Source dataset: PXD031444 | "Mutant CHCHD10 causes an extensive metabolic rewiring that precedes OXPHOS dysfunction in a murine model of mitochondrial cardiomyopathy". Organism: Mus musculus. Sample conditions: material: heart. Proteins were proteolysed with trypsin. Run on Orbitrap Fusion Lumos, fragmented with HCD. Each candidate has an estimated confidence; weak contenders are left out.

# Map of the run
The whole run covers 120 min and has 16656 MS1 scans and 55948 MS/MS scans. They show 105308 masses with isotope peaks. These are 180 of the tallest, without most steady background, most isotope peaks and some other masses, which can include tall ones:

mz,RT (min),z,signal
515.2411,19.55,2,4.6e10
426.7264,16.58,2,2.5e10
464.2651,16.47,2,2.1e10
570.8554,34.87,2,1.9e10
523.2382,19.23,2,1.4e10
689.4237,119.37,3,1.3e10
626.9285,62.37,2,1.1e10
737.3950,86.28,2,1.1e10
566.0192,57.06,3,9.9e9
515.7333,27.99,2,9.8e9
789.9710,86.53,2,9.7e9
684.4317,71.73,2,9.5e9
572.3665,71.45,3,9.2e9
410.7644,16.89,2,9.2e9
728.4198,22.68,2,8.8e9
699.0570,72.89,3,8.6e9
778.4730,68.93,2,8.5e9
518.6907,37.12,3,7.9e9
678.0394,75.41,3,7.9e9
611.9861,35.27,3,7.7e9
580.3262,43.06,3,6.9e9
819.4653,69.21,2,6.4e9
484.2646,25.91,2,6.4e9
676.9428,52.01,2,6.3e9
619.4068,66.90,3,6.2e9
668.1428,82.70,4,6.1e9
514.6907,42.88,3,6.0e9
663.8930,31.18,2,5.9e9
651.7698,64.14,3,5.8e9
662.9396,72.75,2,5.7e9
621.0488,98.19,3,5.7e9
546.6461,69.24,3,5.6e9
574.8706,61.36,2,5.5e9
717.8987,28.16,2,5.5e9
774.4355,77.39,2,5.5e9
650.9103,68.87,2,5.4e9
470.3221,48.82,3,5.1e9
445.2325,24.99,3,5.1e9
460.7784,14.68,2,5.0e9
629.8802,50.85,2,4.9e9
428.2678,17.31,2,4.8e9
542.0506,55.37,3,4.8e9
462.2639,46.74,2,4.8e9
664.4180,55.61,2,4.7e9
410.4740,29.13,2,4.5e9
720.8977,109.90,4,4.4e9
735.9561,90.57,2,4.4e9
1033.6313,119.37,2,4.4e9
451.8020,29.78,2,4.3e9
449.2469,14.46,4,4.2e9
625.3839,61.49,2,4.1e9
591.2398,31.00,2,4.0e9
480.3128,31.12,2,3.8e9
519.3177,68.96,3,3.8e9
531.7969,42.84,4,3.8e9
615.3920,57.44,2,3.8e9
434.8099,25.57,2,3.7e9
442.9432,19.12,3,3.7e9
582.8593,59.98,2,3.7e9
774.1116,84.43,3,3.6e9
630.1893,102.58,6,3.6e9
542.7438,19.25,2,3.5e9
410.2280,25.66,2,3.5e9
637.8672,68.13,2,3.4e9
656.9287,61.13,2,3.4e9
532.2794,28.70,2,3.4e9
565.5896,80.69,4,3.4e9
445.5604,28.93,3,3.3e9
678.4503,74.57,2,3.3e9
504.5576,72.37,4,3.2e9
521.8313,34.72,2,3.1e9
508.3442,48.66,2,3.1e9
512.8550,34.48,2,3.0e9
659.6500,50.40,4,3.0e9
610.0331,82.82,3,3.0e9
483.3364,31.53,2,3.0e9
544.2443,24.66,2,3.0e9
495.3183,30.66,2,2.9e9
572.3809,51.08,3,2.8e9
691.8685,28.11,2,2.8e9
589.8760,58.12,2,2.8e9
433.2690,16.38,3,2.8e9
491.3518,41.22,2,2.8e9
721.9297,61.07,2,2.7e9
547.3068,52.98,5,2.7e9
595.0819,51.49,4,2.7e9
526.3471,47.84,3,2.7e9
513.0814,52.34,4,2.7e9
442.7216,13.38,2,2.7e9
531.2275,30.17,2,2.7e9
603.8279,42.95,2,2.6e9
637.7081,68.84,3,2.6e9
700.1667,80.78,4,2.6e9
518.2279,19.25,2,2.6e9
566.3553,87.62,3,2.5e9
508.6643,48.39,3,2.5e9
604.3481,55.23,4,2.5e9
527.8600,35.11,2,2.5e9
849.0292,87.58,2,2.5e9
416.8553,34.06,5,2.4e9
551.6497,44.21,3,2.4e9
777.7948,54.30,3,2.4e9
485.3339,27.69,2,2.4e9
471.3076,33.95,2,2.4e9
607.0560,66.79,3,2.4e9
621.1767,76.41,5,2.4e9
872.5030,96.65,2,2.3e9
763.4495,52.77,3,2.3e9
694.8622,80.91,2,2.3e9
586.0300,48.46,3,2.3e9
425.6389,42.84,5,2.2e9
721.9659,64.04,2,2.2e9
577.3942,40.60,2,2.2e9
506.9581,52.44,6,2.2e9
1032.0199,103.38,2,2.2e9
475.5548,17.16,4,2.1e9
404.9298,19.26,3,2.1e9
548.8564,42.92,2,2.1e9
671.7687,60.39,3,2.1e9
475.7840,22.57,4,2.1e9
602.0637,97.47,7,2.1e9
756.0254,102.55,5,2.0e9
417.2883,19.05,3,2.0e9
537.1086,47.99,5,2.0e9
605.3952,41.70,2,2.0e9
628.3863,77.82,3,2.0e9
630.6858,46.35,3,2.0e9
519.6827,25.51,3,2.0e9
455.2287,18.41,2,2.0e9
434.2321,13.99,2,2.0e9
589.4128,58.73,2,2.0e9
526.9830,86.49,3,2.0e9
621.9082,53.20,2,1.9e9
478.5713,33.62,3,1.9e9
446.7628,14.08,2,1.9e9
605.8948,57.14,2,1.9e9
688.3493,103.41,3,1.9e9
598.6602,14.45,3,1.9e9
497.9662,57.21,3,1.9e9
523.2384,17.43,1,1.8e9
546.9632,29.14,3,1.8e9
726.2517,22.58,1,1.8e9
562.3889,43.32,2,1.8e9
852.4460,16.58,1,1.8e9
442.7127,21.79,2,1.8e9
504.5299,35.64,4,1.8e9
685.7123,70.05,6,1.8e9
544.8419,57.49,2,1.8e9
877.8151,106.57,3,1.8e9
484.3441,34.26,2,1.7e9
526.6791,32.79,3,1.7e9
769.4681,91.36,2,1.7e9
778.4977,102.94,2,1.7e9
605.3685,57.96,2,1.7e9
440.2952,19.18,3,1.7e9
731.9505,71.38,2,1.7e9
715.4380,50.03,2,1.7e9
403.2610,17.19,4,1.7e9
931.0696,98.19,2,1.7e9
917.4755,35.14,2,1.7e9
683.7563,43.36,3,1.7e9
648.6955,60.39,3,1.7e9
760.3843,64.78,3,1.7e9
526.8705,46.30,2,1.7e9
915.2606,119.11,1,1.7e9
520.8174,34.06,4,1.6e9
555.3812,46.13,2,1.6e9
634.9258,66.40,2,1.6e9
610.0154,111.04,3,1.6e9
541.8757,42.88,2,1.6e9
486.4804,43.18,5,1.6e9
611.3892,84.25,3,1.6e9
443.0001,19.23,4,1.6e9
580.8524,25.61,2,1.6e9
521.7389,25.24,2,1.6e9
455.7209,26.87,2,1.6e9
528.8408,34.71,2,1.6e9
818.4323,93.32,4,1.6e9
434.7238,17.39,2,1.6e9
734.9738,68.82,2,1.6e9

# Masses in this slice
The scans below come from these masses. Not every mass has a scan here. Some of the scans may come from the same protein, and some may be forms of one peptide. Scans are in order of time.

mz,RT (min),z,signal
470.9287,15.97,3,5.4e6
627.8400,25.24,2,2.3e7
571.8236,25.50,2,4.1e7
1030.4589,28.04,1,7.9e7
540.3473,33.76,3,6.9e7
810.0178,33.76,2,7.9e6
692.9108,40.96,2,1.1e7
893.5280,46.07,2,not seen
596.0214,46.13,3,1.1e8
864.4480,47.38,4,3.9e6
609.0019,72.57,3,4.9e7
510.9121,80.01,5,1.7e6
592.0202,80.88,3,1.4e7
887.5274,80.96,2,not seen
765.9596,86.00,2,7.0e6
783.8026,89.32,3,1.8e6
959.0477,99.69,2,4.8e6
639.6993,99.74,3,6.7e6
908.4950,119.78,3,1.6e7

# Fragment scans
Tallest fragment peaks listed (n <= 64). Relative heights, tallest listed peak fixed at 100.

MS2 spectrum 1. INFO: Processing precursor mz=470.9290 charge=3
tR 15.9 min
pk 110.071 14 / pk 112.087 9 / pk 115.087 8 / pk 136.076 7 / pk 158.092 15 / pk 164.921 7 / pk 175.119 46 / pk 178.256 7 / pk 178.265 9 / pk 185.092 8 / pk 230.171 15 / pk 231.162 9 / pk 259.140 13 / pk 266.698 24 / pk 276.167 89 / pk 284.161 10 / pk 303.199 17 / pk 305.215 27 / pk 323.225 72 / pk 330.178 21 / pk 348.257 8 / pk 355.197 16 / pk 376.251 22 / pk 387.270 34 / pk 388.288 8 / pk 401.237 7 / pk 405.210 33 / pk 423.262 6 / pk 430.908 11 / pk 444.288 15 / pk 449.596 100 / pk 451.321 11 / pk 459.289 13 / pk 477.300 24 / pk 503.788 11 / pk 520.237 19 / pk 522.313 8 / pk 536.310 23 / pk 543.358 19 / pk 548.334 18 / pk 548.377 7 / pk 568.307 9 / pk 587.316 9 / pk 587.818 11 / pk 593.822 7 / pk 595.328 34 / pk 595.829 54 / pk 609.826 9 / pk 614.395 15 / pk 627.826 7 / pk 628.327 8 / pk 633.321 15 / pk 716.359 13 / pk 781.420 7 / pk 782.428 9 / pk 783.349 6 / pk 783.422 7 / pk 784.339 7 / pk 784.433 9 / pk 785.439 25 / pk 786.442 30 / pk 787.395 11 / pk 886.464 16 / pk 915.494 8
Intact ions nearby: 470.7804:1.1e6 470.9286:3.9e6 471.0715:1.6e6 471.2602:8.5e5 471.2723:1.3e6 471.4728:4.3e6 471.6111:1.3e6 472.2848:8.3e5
Peptide candidates:
  (tmtpro)-RVAM(ox)IDETR, probability 0.99
Protein: MICOS complex subunit Mic60 (Immt, Q8CAQ8)
Explained peaks: imm R-NH3 = 112.087, y(1)-NH3 = 158.092, y(1) = 175.119, b(1)++ = 231.162, y(2)-NH3 = 259.140, y(2) = 276.167, whole tag = 305.215, y(3) = 405.210, parent-CH4SO+++ = 449.596, b(6)++ = 503.788, y(4) = 520.237, b(2)-NH3 = 543.358, b(7)++ = 568.307, b(8)-H2O++ = 609.826, b(3)-NH3 = 614.395, y(5) = 633.321, y(6)-CH4SO = 716.359, y(7)-CH4SO = 787.395, y(8)-CH4SO = 886.464

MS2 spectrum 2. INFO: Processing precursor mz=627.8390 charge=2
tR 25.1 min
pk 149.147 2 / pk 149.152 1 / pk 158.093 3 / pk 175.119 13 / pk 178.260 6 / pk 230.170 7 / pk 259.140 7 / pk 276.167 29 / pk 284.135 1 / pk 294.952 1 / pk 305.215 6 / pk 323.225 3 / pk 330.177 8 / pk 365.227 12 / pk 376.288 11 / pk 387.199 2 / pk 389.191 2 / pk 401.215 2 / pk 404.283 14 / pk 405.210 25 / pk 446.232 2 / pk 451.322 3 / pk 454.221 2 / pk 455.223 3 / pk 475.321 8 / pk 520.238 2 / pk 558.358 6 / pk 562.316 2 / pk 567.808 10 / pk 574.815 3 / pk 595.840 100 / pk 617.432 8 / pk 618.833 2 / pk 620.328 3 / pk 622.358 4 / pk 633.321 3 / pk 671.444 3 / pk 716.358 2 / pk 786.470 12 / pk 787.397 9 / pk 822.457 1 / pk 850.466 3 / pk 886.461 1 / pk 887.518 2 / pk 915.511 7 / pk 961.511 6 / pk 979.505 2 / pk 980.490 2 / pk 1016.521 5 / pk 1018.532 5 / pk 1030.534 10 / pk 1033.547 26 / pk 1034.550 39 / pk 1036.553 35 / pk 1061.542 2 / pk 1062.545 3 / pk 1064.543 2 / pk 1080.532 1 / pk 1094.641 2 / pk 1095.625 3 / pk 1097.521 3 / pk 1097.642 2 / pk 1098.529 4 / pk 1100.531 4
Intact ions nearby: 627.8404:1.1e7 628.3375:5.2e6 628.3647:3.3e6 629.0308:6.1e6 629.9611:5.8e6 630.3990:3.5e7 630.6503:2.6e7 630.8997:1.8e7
Against scan 1, the neutral mass is about 156.10 Da lighter. Recurring here: that scan's y(1), y(2), y(3), y(4) and y(5).
Peptide candidates:
  (tmtpro)-VAM(ox)IDETR, probability 0.99
Protein: MICOS complex subunit Mic60 (Immt, Q8CAQ8)
Explained peaks: y(1)-NH3 = 158.093, y(1) = 175.119, y(2)-NH3 = 259.140, y(2) = 276.167, whole tag = 305.215, a(1) = 376.288, y(3)-H2O = 387.199, b(1) = 404.283, y(3) = 405.210, b(2) = 475.321, y(4) = 520.238, b(3)-CH4SO = 558.358, parent-CH4SO++ = 595.840, parent-H2O++ = 618.833, b(3) = 622.358, y(5) = 633.321, b(4)-CH4SO = 671.444, y(6)-CH4SO = 716.358, b(5)-CH4SO = 786.470, y(7)-CH4SO = 787.397, b(5) = 850.466, b(6)-CH4SO = 915.511, b(6) = 979.505, b(7)-H2O = 1062.545

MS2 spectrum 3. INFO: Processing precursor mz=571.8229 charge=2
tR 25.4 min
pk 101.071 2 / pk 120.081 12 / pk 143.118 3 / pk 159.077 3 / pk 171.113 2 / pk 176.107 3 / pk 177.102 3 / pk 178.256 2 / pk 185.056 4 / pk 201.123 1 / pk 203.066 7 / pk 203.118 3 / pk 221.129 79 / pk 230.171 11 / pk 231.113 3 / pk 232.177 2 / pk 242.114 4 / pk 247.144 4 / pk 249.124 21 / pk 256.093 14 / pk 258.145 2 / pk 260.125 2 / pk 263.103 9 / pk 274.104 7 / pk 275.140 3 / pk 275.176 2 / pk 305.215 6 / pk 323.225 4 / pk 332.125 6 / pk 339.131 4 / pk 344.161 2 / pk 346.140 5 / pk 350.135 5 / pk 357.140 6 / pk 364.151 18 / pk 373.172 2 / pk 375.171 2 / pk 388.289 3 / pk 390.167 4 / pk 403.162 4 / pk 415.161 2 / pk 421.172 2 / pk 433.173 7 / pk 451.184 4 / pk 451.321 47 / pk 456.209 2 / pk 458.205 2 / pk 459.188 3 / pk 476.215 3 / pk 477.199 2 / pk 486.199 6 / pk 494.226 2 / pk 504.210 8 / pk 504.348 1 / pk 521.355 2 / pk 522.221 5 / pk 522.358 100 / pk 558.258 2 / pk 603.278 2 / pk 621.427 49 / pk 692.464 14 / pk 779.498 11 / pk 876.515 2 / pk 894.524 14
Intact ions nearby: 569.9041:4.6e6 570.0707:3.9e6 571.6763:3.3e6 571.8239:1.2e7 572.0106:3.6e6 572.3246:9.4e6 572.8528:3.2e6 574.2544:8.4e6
Peptide candidates:
  TFDSAVAK(tmtpro), probability 0.99
Protein: MICOS complex subunit Mic60 (Immt, Q8CAQ8)
Explained peaks: imm F = 120.081, internal-AV-CO = 143.118, internal-SA = 159.077, internal-AV = 171.113, internal-DS-H2O = 185.056, internal-DS = 203.066, a(2) = 221.129, b(2)-H2O = 231.113, b(2) = 249.124, internal-DSA-H2O = 256.093, internal-SAV = 258.145, internal-FD = 263.103, internal-DSA = 274.104, whole tag = 305.215, internal-FDS-H2O = 332.125, b(3)-H2O = 346.140, internal-FDS = 350.135, b(3) = 364.151, internal-DSAV = 373.172, internal-FDSA = 421.172, b(4)-H2O = 433.173, b(4) = 451.184, y(1) = 451.321, a(5) = 494.226, b(5)-H2O = 504.210, y(2)-H2O = 504.348, b(5) = 522.221, y(2) = 522.358, b(6)-H2O = 603.278, y(3) = 621.427, y(4) = 692.464, y(5) = 779.498, y(6)-H2O = 876.515, y(6) = 894.524

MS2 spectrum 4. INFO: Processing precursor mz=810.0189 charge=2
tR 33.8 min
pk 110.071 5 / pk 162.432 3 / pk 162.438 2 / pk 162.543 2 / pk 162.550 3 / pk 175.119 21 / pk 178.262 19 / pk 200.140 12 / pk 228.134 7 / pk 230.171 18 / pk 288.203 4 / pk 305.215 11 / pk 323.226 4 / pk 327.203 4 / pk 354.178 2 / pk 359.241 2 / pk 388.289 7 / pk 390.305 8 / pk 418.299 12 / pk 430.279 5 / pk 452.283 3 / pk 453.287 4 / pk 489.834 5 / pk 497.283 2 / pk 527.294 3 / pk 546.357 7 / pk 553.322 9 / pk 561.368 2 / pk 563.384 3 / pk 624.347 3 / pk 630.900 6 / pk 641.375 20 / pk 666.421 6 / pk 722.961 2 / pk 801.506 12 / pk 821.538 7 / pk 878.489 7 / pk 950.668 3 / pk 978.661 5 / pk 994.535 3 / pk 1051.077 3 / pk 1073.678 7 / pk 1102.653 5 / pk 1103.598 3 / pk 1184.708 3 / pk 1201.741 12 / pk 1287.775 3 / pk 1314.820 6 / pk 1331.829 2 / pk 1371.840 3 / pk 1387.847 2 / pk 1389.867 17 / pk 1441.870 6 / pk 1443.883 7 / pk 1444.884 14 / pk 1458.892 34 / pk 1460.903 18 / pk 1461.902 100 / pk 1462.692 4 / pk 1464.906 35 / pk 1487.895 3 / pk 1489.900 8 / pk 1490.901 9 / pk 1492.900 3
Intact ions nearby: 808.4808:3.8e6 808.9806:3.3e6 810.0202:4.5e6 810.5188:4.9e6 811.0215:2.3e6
Peptide candidates:
  (tmtpro)-LQK(tmtpro)PNAAIR, probability 0.99
Protein: Hsc70-interacting protein (St13, Q99L47)
Explained peaks: y(1) = 175.119, y(2) = 288.203, whole tag = 305.215, internal-PNAA = 354.178, y(3) = 359.241, a(1) = 390.305, b(1) = 418.299, y(4) = 430.279, y(5)-NH3 = 527.294, b(2) = 546.357, y(6)-NH3 = 624.347, b(6)++ = 630.900, y(6) = 641.375, b(7)++ = 666.421, b(8)++ = 722.961, parent-NH3++ = 801.506, a(3) = 950.668, b(3) = 978.661, y(7) = 1073.678, y(8)-NH3 = 1184.708, y(8) = 1201.741, b(7)-NH3 = 1314.820, b(7) = 1331.829

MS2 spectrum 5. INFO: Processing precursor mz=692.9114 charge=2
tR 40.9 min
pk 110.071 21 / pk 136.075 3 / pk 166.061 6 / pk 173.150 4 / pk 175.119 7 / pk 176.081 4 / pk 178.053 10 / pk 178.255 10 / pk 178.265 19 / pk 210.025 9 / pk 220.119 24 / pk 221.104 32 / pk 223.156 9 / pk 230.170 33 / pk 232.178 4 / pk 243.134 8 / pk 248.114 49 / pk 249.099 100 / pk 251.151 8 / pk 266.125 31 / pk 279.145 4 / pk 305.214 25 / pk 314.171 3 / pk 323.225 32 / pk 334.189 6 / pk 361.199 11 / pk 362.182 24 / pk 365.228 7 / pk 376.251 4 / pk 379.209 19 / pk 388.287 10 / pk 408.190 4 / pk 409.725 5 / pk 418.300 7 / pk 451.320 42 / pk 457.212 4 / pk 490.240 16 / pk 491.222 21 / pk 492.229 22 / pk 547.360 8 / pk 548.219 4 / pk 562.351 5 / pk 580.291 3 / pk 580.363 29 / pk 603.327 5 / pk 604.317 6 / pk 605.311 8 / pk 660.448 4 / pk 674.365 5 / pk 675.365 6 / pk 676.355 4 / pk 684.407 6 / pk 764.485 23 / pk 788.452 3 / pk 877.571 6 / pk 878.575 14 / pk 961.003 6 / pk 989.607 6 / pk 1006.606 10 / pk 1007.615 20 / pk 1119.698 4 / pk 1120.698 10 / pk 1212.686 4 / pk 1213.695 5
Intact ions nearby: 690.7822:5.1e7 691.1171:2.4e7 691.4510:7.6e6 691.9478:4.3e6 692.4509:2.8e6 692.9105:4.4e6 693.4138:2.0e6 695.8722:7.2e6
Peptide candidates:
  QHIELALEK(tmtpro), probability 0.99
Protein: MICOS complex subunit Mic60 (Immt, Q8CAQ8)
Explained peaks: imm H = 110.071, internal-HI-CO = 223.156, internal-IE = 243.134, b(2)-H2O = 248.114, b(2)-NH3 = 249.099, internal-HI = 251.151, b(2) = 266.125, whole tag = 305.214, internal-ELA = 314.171, b(3)-H2O = 361.199, b(3)-NH3 = 362.182, b(3) = 379.209, y(1) = 451.320, b(4)-H2O = 490.240, b(4)-NH3 = 491.222, y(2)-H2O = 562.351, y(2) = 580.363, b(5)-H2O = 603.327, b(6)-H2O = 674.365, y(4) = 764.485, y(5) = 877.571, y(6) = 1006.606, y(7) = 1119.698

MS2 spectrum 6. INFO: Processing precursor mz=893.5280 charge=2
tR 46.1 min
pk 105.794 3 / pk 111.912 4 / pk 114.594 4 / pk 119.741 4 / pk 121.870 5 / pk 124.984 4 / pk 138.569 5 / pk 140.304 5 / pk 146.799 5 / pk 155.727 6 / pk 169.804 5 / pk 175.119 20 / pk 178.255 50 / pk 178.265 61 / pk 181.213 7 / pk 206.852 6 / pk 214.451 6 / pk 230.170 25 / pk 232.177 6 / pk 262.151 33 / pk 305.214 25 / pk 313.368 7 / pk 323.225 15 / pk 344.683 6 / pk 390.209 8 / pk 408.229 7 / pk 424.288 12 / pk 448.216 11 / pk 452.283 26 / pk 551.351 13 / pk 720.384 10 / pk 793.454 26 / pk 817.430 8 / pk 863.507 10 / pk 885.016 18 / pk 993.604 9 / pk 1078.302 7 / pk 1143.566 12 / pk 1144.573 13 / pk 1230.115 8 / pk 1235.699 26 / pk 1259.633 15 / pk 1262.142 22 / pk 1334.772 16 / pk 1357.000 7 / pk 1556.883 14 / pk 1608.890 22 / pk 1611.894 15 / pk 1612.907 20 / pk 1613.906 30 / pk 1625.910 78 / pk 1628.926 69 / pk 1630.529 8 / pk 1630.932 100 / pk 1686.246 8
Peptide candidates:
  (tmtpro)-FVNQLK(tmtpro)GESR, probability 0.99
Protein: MICOS complex subunit Mic60 (Immt, Q8CAQ8)
Explained peaks: y(1) = 175.119, y(2) = 262.151, whole tag = 305.214, a(1) = 424.288, y(4) = 448.216, b(1) = 452.283, b(2) = 551.351, b(4) = 793.454, parent-NH3++ = 885.016, y(6) = 993.604, y(8) = 1235.699, y(9) = 1334.772

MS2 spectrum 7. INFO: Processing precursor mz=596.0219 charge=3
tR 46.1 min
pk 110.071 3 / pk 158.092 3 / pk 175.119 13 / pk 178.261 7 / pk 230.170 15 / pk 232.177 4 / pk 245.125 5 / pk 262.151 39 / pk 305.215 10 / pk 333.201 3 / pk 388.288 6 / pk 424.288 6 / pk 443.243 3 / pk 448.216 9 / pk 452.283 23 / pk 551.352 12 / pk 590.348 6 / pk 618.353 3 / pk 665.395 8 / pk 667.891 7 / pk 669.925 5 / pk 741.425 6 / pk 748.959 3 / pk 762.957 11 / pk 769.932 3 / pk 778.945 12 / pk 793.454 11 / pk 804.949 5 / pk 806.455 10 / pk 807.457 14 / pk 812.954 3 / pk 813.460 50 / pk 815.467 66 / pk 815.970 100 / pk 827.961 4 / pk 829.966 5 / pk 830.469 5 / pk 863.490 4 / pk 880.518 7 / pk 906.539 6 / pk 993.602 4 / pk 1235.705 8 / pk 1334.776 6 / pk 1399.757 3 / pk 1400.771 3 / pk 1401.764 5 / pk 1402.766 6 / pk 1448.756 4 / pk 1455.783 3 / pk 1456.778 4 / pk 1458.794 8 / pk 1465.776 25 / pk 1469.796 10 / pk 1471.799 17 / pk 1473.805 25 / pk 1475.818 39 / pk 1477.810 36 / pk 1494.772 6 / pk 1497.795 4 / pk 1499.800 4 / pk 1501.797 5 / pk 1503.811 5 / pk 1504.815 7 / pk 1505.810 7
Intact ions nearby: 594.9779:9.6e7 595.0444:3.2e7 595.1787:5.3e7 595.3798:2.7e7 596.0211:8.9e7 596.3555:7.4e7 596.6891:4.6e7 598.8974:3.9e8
The same neutral mass as scan 6, in a different charge state and at about the same time. Shared peaks include scan 6's b(2), b(4), y(1), y(2), y(4), y(6), y(8) and y(9).
Peptide candidates:
  (tmtpro)-FVNQLK(tmtpro)GESR, probability 0.99
Protein: MICOS complex subunit Mic60 (Immt, Q8CAQ8)
Explained peaks: y(1)-NH3 = 158.092, y(1) = 175.119, y(2)-NH3 = 245.125, y(2) = 262.151, whole tag = 305.215, a(1) = 424.288, y(4) = 448.216, b(1) = 452.283, b(2) = 551.352, parent-NH3+++ = 590.348, y(8)++ = 618.353, b(3) = 665.395, y(9)++ = 667.891, b(6)++ = 669.925, b(8)++ = 762.957, b(4) = 793.454, y(5)-NH3 = 863.490, y(5) = 880.518, b(5) = 906.539, y(6) = 993.602, y(8) = 1235.705, y(9) = 1334.776

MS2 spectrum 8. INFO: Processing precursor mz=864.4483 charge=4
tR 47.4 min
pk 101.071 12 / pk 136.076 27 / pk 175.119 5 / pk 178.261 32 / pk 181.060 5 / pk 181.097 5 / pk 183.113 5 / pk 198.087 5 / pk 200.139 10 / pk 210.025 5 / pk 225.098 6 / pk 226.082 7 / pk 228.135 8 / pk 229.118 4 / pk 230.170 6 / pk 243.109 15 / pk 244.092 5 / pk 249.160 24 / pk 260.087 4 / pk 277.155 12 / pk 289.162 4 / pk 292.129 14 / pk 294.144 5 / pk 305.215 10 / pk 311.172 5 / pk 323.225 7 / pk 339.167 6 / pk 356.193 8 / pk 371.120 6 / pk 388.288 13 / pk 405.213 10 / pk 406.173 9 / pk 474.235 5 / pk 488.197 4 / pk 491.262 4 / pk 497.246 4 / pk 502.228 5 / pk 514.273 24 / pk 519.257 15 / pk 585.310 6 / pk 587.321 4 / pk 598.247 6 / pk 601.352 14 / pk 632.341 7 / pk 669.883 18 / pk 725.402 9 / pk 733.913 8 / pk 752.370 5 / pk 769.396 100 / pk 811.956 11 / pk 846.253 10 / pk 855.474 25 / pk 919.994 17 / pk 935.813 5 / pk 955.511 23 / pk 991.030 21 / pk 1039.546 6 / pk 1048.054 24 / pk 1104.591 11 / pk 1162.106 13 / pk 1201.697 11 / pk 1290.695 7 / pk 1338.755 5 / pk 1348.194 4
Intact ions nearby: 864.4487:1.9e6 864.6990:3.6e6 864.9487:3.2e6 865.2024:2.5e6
Peptide candidates:
  IYQNIQDGSLDLNAAESGVQHK(tmtpro)PSAPQGGR, probability 0.99
Protein: Ras-related protein Rab-14 (Rab14, Q91V41)
Explained peaks: imm Q = 101.071, imm Y = 136.076, y(1) = 175.119, internal-NI-CO = 200.139, internal-NI = 228.135, internal-LD = 229.118, internal-QN = 243.109, internal-QD = 244.092, a(2) = 249.160, internal-DGS = 260.087, b(2) = 277.155, y(3) = 289.162, internal-YQ = 292.129, whole tag = 305.215, internal-QNI = 356.193, b(3) = 405.213, internal-YQN = 406.173, a(4) = 491.262, y(5)-NH3 = 497.246, b(4)-NH3 = 502.228, y(5) = 514.273, b(4) = 519.257, y(6) = 585.310, y(9)++ = 601.352, b(5) = 632.341, y(10)++ = 669.883, y(11)-NH3++ = 725.402, y(11)++ = 733.913, y(8)-NH3 = 752.370, y(8) = 769.396, y(13)++ = 811.956, y(14)++ = 855.474, y(15)++ = 919.994, y(16)++ = 955.511, y(17)++ = 991.030, y(18)-NH3++ = 1039.546, y(18)++ = 1048.054, y(19)++ = 1104.591, y(20)++ = 1162.106, y(9) = 1201.697, y(10) = 1338.755, y(24)++ = 1348.194

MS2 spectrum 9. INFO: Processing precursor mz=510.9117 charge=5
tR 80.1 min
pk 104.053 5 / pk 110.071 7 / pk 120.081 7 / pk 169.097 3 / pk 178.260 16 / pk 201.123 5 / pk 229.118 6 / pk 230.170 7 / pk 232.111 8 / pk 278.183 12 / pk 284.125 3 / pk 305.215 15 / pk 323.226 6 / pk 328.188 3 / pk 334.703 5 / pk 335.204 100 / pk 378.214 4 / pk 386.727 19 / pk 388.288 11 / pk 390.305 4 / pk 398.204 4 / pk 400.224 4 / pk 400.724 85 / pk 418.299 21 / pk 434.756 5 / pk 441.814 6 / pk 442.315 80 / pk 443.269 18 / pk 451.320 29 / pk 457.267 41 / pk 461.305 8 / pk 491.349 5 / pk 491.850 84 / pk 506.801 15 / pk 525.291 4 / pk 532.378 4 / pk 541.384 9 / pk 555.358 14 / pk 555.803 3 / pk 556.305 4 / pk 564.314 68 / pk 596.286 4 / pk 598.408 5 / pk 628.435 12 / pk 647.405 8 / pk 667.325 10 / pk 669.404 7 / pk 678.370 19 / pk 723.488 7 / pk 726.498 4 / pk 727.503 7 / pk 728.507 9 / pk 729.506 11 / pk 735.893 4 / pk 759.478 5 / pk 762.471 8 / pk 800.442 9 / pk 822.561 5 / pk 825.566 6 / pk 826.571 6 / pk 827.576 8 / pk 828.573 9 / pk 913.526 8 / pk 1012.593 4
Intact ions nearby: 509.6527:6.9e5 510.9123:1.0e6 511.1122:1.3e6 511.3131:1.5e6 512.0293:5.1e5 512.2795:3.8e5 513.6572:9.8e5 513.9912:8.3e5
Peptide candidates:
  (tmtpro)-LHNMIVDLDNVVK(tmtpro)K(tmtpro), probability 0.99
Protein: MICOS complex subunit Mic60 (Immt, Q8CAQ8)
Explained peaks: imm M = 104.053, imm H = 110.071, internal-DL-CO = 201.123, internal-DL = 229.118, b(2)++ = 278.183, whole tag = 305.215, internal-IVD = 328.188, b(3)++ = 335.204, a(1) = 390.305, b(4)++ = 400.724, b(1) = 418.299, y(2)++ = 442.315, y(1) = 451.320, b(5)++ = 457.267, y(3)++ = 491.850, b(6)++ = 506.801, internal-VK(tmtpro) = 532.378, y(4)++ = 541.384, b(2) = 555.358, b(7)-NH3++ = 555.803, b(7)-NH3++ iso1 = 556.305, b(7)++ = 564.314, y(5)++ = 598.408, y(6)-NH3++ = 647.405, b(3) = 669.404, b(9)++ = 678.370, b(4) = 800.442, b(5) = 913.526, b(6) = 1012.593

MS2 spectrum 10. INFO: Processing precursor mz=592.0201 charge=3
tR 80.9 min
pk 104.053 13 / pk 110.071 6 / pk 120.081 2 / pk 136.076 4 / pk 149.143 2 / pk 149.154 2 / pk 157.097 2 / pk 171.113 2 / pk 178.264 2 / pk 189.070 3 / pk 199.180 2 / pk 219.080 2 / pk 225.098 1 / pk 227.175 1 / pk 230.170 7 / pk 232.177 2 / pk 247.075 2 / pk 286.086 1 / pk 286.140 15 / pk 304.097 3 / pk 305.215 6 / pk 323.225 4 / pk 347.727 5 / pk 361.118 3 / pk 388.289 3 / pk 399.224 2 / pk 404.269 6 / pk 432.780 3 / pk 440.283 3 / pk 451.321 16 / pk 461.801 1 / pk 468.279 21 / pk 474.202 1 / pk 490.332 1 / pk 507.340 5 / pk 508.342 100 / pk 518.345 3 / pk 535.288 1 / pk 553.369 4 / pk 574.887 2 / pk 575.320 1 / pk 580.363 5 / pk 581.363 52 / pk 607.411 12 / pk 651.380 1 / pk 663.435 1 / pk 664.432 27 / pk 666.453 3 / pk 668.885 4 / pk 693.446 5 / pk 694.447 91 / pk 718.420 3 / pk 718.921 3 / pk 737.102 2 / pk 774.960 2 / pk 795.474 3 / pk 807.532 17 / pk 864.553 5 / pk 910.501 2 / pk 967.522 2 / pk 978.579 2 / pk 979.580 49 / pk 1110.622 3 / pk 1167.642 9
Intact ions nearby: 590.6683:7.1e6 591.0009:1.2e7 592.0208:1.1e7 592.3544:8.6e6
Peptide candidates:
  (tmtpro)-YIIIGDMGVGK(tmtpro), probability 0.99
Protein: Ras-related protein Rab-14 (Rab14, Q91V41)
Explained peaks: imm M = 104.053, imm Y = 136.076, internal-GV = 157.097, internal-IG = 171.113, internal-MG = 189.070, internal-II-CO = 199.180, internal-DM-CO = 219.080, internal-II = 227.175, internal-DM = 247.075, internal-IGD = 286.140, internal-GDM = 304.097, whole tag = 305.215, internal-GDMG = 361.118, internal-IIGD = 399.224, a(1) = 440.283, y(1) = 451.321, b(1) = 468.279, y(2)-H2O = 490.332, y(2) = 508.342, a(2) = 553.369, b(2) = 581.363, y(3) = 607.411, y(4) = 664.432, a(3) = 666.453, b(3) = 694.447, y(5) = 795.474, b(4) = 807.532, b(5) = 864.553, y(6) = 910.501, y(7) = 967.522, b(6) = 979.580, b(7) = 1110.622, b(8) = 1167.642

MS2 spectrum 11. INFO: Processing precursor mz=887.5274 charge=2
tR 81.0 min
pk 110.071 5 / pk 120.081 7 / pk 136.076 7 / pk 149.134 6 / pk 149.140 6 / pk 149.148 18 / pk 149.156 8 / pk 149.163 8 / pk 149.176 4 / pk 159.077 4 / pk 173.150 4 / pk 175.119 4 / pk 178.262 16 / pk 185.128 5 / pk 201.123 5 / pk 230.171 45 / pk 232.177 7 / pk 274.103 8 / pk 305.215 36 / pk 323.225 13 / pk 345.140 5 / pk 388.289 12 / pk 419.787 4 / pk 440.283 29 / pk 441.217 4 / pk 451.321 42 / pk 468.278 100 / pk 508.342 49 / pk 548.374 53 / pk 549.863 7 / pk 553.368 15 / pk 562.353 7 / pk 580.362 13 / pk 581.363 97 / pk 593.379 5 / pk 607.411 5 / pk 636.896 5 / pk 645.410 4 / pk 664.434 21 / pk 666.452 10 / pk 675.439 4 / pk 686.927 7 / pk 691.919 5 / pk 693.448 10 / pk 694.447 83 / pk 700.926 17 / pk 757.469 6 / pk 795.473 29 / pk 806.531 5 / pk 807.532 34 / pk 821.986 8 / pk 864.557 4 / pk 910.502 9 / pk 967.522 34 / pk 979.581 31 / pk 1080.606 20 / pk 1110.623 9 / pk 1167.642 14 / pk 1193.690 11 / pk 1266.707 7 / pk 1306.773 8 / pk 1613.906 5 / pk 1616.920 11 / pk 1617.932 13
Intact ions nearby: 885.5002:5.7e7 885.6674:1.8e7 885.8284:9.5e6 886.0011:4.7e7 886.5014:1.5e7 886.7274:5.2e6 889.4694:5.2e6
The same neutral mass as scan 10, in a different charge state and at about the same time. Shared peaks include scan 10's b(8), y(1), y(2), y(3), y(4), y(5), y(6) and y(7).
Peptide candidates:
  (tmtpro)-YIIIGDMGVGK(tmtpro), probability 0.99
Protein: Ras-related protein Rab-14 (Rab14, Q91V41)
Explained peaks: imm Y = 136.076, whole tag = 305.215, a(1) = 440.283, y(1) = 451.321, b(1) = 468.278, y(2) = 508.342, a(2) = 553.368, b(2) = 581.363, y(3) = 607.411, y(4) = 664.434, a(3) = 666.452, b(3) = 694.447, y(5) = 795.473, b(4) = 807.532, b(5) = 864.557, y(6) = 910.502, y(7) = 967.522, b(6) = 979.581, y(8) = 1080.606, b(7) = 1110.623, b(8) = 1167.642, y(9) = 1193.690, b(9) = 1266.707, y(10) = 1306.773

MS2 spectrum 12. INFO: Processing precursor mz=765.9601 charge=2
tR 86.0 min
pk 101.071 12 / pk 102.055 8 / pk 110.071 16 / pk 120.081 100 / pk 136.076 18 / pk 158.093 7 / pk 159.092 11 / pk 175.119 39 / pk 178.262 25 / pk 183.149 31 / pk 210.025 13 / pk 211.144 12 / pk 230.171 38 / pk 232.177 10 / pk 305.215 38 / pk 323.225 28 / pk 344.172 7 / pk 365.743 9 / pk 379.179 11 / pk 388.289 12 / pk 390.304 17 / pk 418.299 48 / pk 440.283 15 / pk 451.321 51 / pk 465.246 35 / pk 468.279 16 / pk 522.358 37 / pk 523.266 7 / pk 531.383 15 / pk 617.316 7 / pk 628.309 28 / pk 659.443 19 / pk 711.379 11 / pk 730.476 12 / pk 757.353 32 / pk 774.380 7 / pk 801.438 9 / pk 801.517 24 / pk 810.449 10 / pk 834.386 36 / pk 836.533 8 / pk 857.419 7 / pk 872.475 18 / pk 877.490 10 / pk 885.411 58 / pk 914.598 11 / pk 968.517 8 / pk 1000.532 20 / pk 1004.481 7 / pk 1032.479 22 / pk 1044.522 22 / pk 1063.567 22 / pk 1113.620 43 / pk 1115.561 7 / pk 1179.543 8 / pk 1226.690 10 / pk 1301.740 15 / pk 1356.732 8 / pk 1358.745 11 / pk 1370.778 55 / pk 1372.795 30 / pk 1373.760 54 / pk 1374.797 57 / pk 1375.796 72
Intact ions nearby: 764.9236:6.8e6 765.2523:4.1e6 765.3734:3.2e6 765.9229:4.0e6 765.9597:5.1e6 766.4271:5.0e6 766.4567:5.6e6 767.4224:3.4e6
Peptide candidates:
  (tmtpro)-LLQAAIQQWR, probability 0.99
Protein: Nucleoside diphosphate-linked moiety X motif 6 (Nudt6, Q8CH40)
Explained peaks: imm Q = 101.071, y(1)-NH3 = 158.093, imm W = 159.092, y(1) = 175.119, whole tag = 305.215, y(2)-NH3 = 344.172, a(1) = 390.304, b(1) = 418.299, b(2) = 531.383, y(4) = 617.316, b(3) = 659.443, b(4) = 730.476, y(6) = 801.438, b(5) = 801.517, y(7) = 872.475, b(6) = 914.598, y(8) = 1000.532, y(9) = 1113.620
Probable second peptide in the scan: (tmtpro)-YWGVASFLQR, charge 2, m/z 765.92; its peaks: b(3) = 711.379, b(4) = 810.449, y(8) = 877.490, b(6) = 968.517, y(9) = 1063.567, b(9) = 1356.732

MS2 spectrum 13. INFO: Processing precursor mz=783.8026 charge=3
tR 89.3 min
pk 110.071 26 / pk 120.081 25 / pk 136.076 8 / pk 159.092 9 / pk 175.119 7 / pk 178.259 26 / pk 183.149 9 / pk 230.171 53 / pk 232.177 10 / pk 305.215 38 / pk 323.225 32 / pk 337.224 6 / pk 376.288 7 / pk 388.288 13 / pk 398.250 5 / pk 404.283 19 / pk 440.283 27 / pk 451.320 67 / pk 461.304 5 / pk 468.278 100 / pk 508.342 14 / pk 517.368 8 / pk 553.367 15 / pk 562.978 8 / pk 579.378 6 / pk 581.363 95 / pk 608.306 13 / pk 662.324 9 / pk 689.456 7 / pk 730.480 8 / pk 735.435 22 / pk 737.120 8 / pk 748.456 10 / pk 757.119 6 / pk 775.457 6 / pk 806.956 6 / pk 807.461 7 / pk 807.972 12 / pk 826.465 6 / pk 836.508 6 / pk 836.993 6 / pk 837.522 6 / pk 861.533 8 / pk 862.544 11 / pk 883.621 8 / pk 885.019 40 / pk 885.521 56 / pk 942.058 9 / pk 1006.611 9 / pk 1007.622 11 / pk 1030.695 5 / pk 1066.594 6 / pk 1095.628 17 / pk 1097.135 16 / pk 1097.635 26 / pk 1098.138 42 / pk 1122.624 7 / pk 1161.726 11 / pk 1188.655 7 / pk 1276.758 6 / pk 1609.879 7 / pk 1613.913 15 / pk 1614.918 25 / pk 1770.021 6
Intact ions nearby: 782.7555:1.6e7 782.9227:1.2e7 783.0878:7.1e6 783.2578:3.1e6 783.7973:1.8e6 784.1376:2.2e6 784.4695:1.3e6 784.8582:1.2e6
Peptide candidates:
  (tmtpro)-YLPGPLQDMFK(tmtpro)K(tmtpro), probability 0.99
Protein: Complexin-1 (Cplx1, P63040) (or a close relative)
Explained peaks: imm F = 120.081, imm Y = 136.076, whole tag = 305.215, a(1) = 440.283, y(1) = 451.320, b(1) = 468.278, a(2) = 553.367, b(2) = 581.363, internal-PGPLQD = 608.306, b(4) = 735.435, y(8)++ = 807.972, y(2) = 883.621, y(10)++ = 885.019, y(10)++ iso1 = 885.521, y(3) = 1030.695, y(4) = 1161.726, b(8) = 1188.655, y(5) = 1276.758

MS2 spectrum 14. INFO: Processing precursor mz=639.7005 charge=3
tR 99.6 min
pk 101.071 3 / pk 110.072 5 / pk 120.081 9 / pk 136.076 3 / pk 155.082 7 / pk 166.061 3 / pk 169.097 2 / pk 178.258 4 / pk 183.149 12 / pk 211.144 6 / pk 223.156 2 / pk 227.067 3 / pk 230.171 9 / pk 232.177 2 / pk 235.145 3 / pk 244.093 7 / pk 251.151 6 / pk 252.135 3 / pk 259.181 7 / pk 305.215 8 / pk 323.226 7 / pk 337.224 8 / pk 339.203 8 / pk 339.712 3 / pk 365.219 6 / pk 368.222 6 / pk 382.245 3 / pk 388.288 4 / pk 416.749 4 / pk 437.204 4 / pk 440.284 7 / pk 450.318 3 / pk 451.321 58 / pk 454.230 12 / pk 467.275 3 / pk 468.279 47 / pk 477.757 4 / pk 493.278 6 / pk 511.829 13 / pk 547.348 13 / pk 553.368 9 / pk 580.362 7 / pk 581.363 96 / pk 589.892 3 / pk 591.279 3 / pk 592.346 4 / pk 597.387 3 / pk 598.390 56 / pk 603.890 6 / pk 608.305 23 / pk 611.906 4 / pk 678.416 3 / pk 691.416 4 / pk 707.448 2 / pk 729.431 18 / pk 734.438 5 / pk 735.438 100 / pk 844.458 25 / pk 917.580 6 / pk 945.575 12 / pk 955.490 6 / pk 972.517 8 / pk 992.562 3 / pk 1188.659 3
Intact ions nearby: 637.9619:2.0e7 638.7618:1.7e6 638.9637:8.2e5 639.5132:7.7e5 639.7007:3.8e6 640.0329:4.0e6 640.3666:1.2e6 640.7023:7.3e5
Compared with scan 13, this peptide measures about 432.31 Da lighter. Shared peaks include that scan's b(1), b(2), b(4), b(8) and y(1). Moved by the same mass: that scan's y(3) to 598.390 (y(2) here), y(4) to 729.431 (y(3) here), y(5) to 844.458 (y(4) here).
Peptide candidates:
  (tmtpro)-YLPGPLQDMFK(tmtpro), probability 0.99
Protein: Complexin-1 (Cplx1, P63040) (or a close relative)
Explained peaks: imm Q = 101.071, imm F = 120.081, imm Y = 136.076, internal-PG = 155.082, internal-LP-CO = 183.149, internal-LP = 211.144, internal-QD = 244.093, internal-PGP = 252.135, whole tag = 305.215, internal-PLQ = 339.203, y(3)++ = 365.219, a(1) = 440.284, y(1) = 451.321, internal-PLQD = 454.230, b(1) = 468.279, y(5)-H2O++ = 477.757, internal-PGPLQ = 493.278, a(2) = 553.368, b(2) = 581.363, y(2) = 598.390, internal-PGPLQD = 608.305, b(3) = 678.416, a(4) = 707.448, y(3) = 729.431, b(4) = 735.438, y(4) = 844.458, a(6) = 917.580, b(6) = 945.575, y(5)-NH3 = 955.490, y(5) = 972.517, b(8) = 1188.659

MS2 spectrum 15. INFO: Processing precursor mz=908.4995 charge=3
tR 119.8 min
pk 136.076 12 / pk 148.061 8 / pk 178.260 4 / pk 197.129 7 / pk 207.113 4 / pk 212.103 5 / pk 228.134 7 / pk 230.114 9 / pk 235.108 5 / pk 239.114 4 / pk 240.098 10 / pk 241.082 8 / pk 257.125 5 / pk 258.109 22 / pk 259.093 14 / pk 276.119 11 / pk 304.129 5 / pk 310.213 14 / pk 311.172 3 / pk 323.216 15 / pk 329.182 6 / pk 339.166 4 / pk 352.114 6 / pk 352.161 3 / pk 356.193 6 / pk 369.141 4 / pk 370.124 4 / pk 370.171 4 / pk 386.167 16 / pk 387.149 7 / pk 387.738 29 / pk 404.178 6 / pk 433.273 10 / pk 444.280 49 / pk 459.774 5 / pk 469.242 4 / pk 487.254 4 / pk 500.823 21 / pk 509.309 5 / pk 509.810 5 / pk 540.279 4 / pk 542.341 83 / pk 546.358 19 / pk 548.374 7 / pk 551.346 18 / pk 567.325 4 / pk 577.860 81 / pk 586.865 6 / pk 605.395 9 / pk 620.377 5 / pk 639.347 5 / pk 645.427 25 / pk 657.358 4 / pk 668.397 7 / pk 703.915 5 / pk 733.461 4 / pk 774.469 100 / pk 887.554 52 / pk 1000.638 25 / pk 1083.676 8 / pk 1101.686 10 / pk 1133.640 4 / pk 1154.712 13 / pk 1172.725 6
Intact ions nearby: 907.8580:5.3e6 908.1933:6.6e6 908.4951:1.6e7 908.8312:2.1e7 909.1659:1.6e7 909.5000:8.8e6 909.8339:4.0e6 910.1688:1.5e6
Peptide candidates:
  (tmtpro)-QIVEILTAYASAVGIGTTQVQQE, probability 0.99
Protein: MICOS complex subunit Mic60 (Immt, Q8CAQ8)
Explained peaks: imm Y = 136.076, y(1) = 148.061, internal-AY-CO = 207.113, internal-TQ-H2O = 212.103, internal-QV = 228.134, internal-TQ = 230.114, internal-AY = 235.108, internal-QQ = 257.125, y(2)-H2O = 258.109, y(2)-NH3 = 259.093, y(2) = 276.119, internal-TQV-H2O = 311.172, internal-TQV = 329.182, internal-QVQ = 356.193, y(3)-H2O = 386.167, y(3)-NH3 = 387.149, y(3) = 404.178, b(1) = 433.273, b(2) = 546.358, b(3) = 645.427, b(4) = 774.469, b(5) = 887.554, b(6) = 1000.638, b(7)-H2O = 1083.676, b(7) = 1101.686, b(8)-H2O = 1154.712, b(8) = 1172.725

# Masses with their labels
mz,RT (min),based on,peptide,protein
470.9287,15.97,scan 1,(tmtpro)-RVAM(ox)IDETR,Immt
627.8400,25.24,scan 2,(tmtpro)-VAM(ox)IDETR,Immt
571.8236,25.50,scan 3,TFDSAVAK(tmtpro),Immt
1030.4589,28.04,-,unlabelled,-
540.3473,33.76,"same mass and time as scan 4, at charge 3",(tmtpro)-LQK(tmtpro)PNAAIR,St13
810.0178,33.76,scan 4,(tmtpro)-LQK(tmtpro)PNAAIR,St13
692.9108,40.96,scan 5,QHIELALEK(tmtpro),Immt
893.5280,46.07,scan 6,(tmtpro)-FVNQLK(tmtpro)GESR,Immt
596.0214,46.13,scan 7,(tmtpro)-FVNQLK(tmtpro)GESR,Immt
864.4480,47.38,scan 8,IYQNIQDGSLDLNAAESGVQHK(tmtpro)PSAPQGGR,Rab14
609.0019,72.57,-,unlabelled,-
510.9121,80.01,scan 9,(tmtpro)-LHNMIVDLDNVVK(tmtpro)K(tmtpro),Immt
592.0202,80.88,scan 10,(tmtpro)-YIIIGDMGVGK(tmtpro),Rab14
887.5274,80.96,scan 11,(tmtpro)-YIIIGDMGVGK(tmtpro),Rab14
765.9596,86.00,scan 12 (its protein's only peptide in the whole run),(tmtpro)-LLQAAIQQWR,Nudt6 (rests on one peptide)
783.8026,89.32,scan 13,(tmtpro)-YLPGPLQDMFK(tmtpro)K(tmtpro),Cplx1 (or a close relative)
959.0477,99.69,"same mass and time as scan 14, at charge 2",(tmtpro)-YLPGPLQDMFK(tmtpro),Cplx1 (or a close relative)
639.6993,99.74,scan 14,(tmtpro)-YLPGPLQDMFK(tmtpro),Cplx1 (or a close relative)
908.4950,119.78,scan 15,(tmtpro)-QIVEILTAYASAVGIGTTQVQQE,Immt

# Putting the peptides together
- Scans 1, 2, 3, 5, 6, 7, 9 and 15: 7 peptides of MICOS complex subunit Mic60 (Immt, Q8CAQ8). These scans cover residues 330-343, 427-435, 443-450, 643-651, 708-717 and 735-757 of its 757 residues.
- Scans 8, 10 and 11: 2 peptides of Ras-related protein Rab-14 (Rab14, Q91V41). These scans cover residues 14-24 and 172-201 of its 215 residues.
- Scans 13 and 14: 2 peptides of Complexin-1 (Cplx1, P63040). These scans cover residues 123-134 of its 134 residues. Each could also come from a close relative.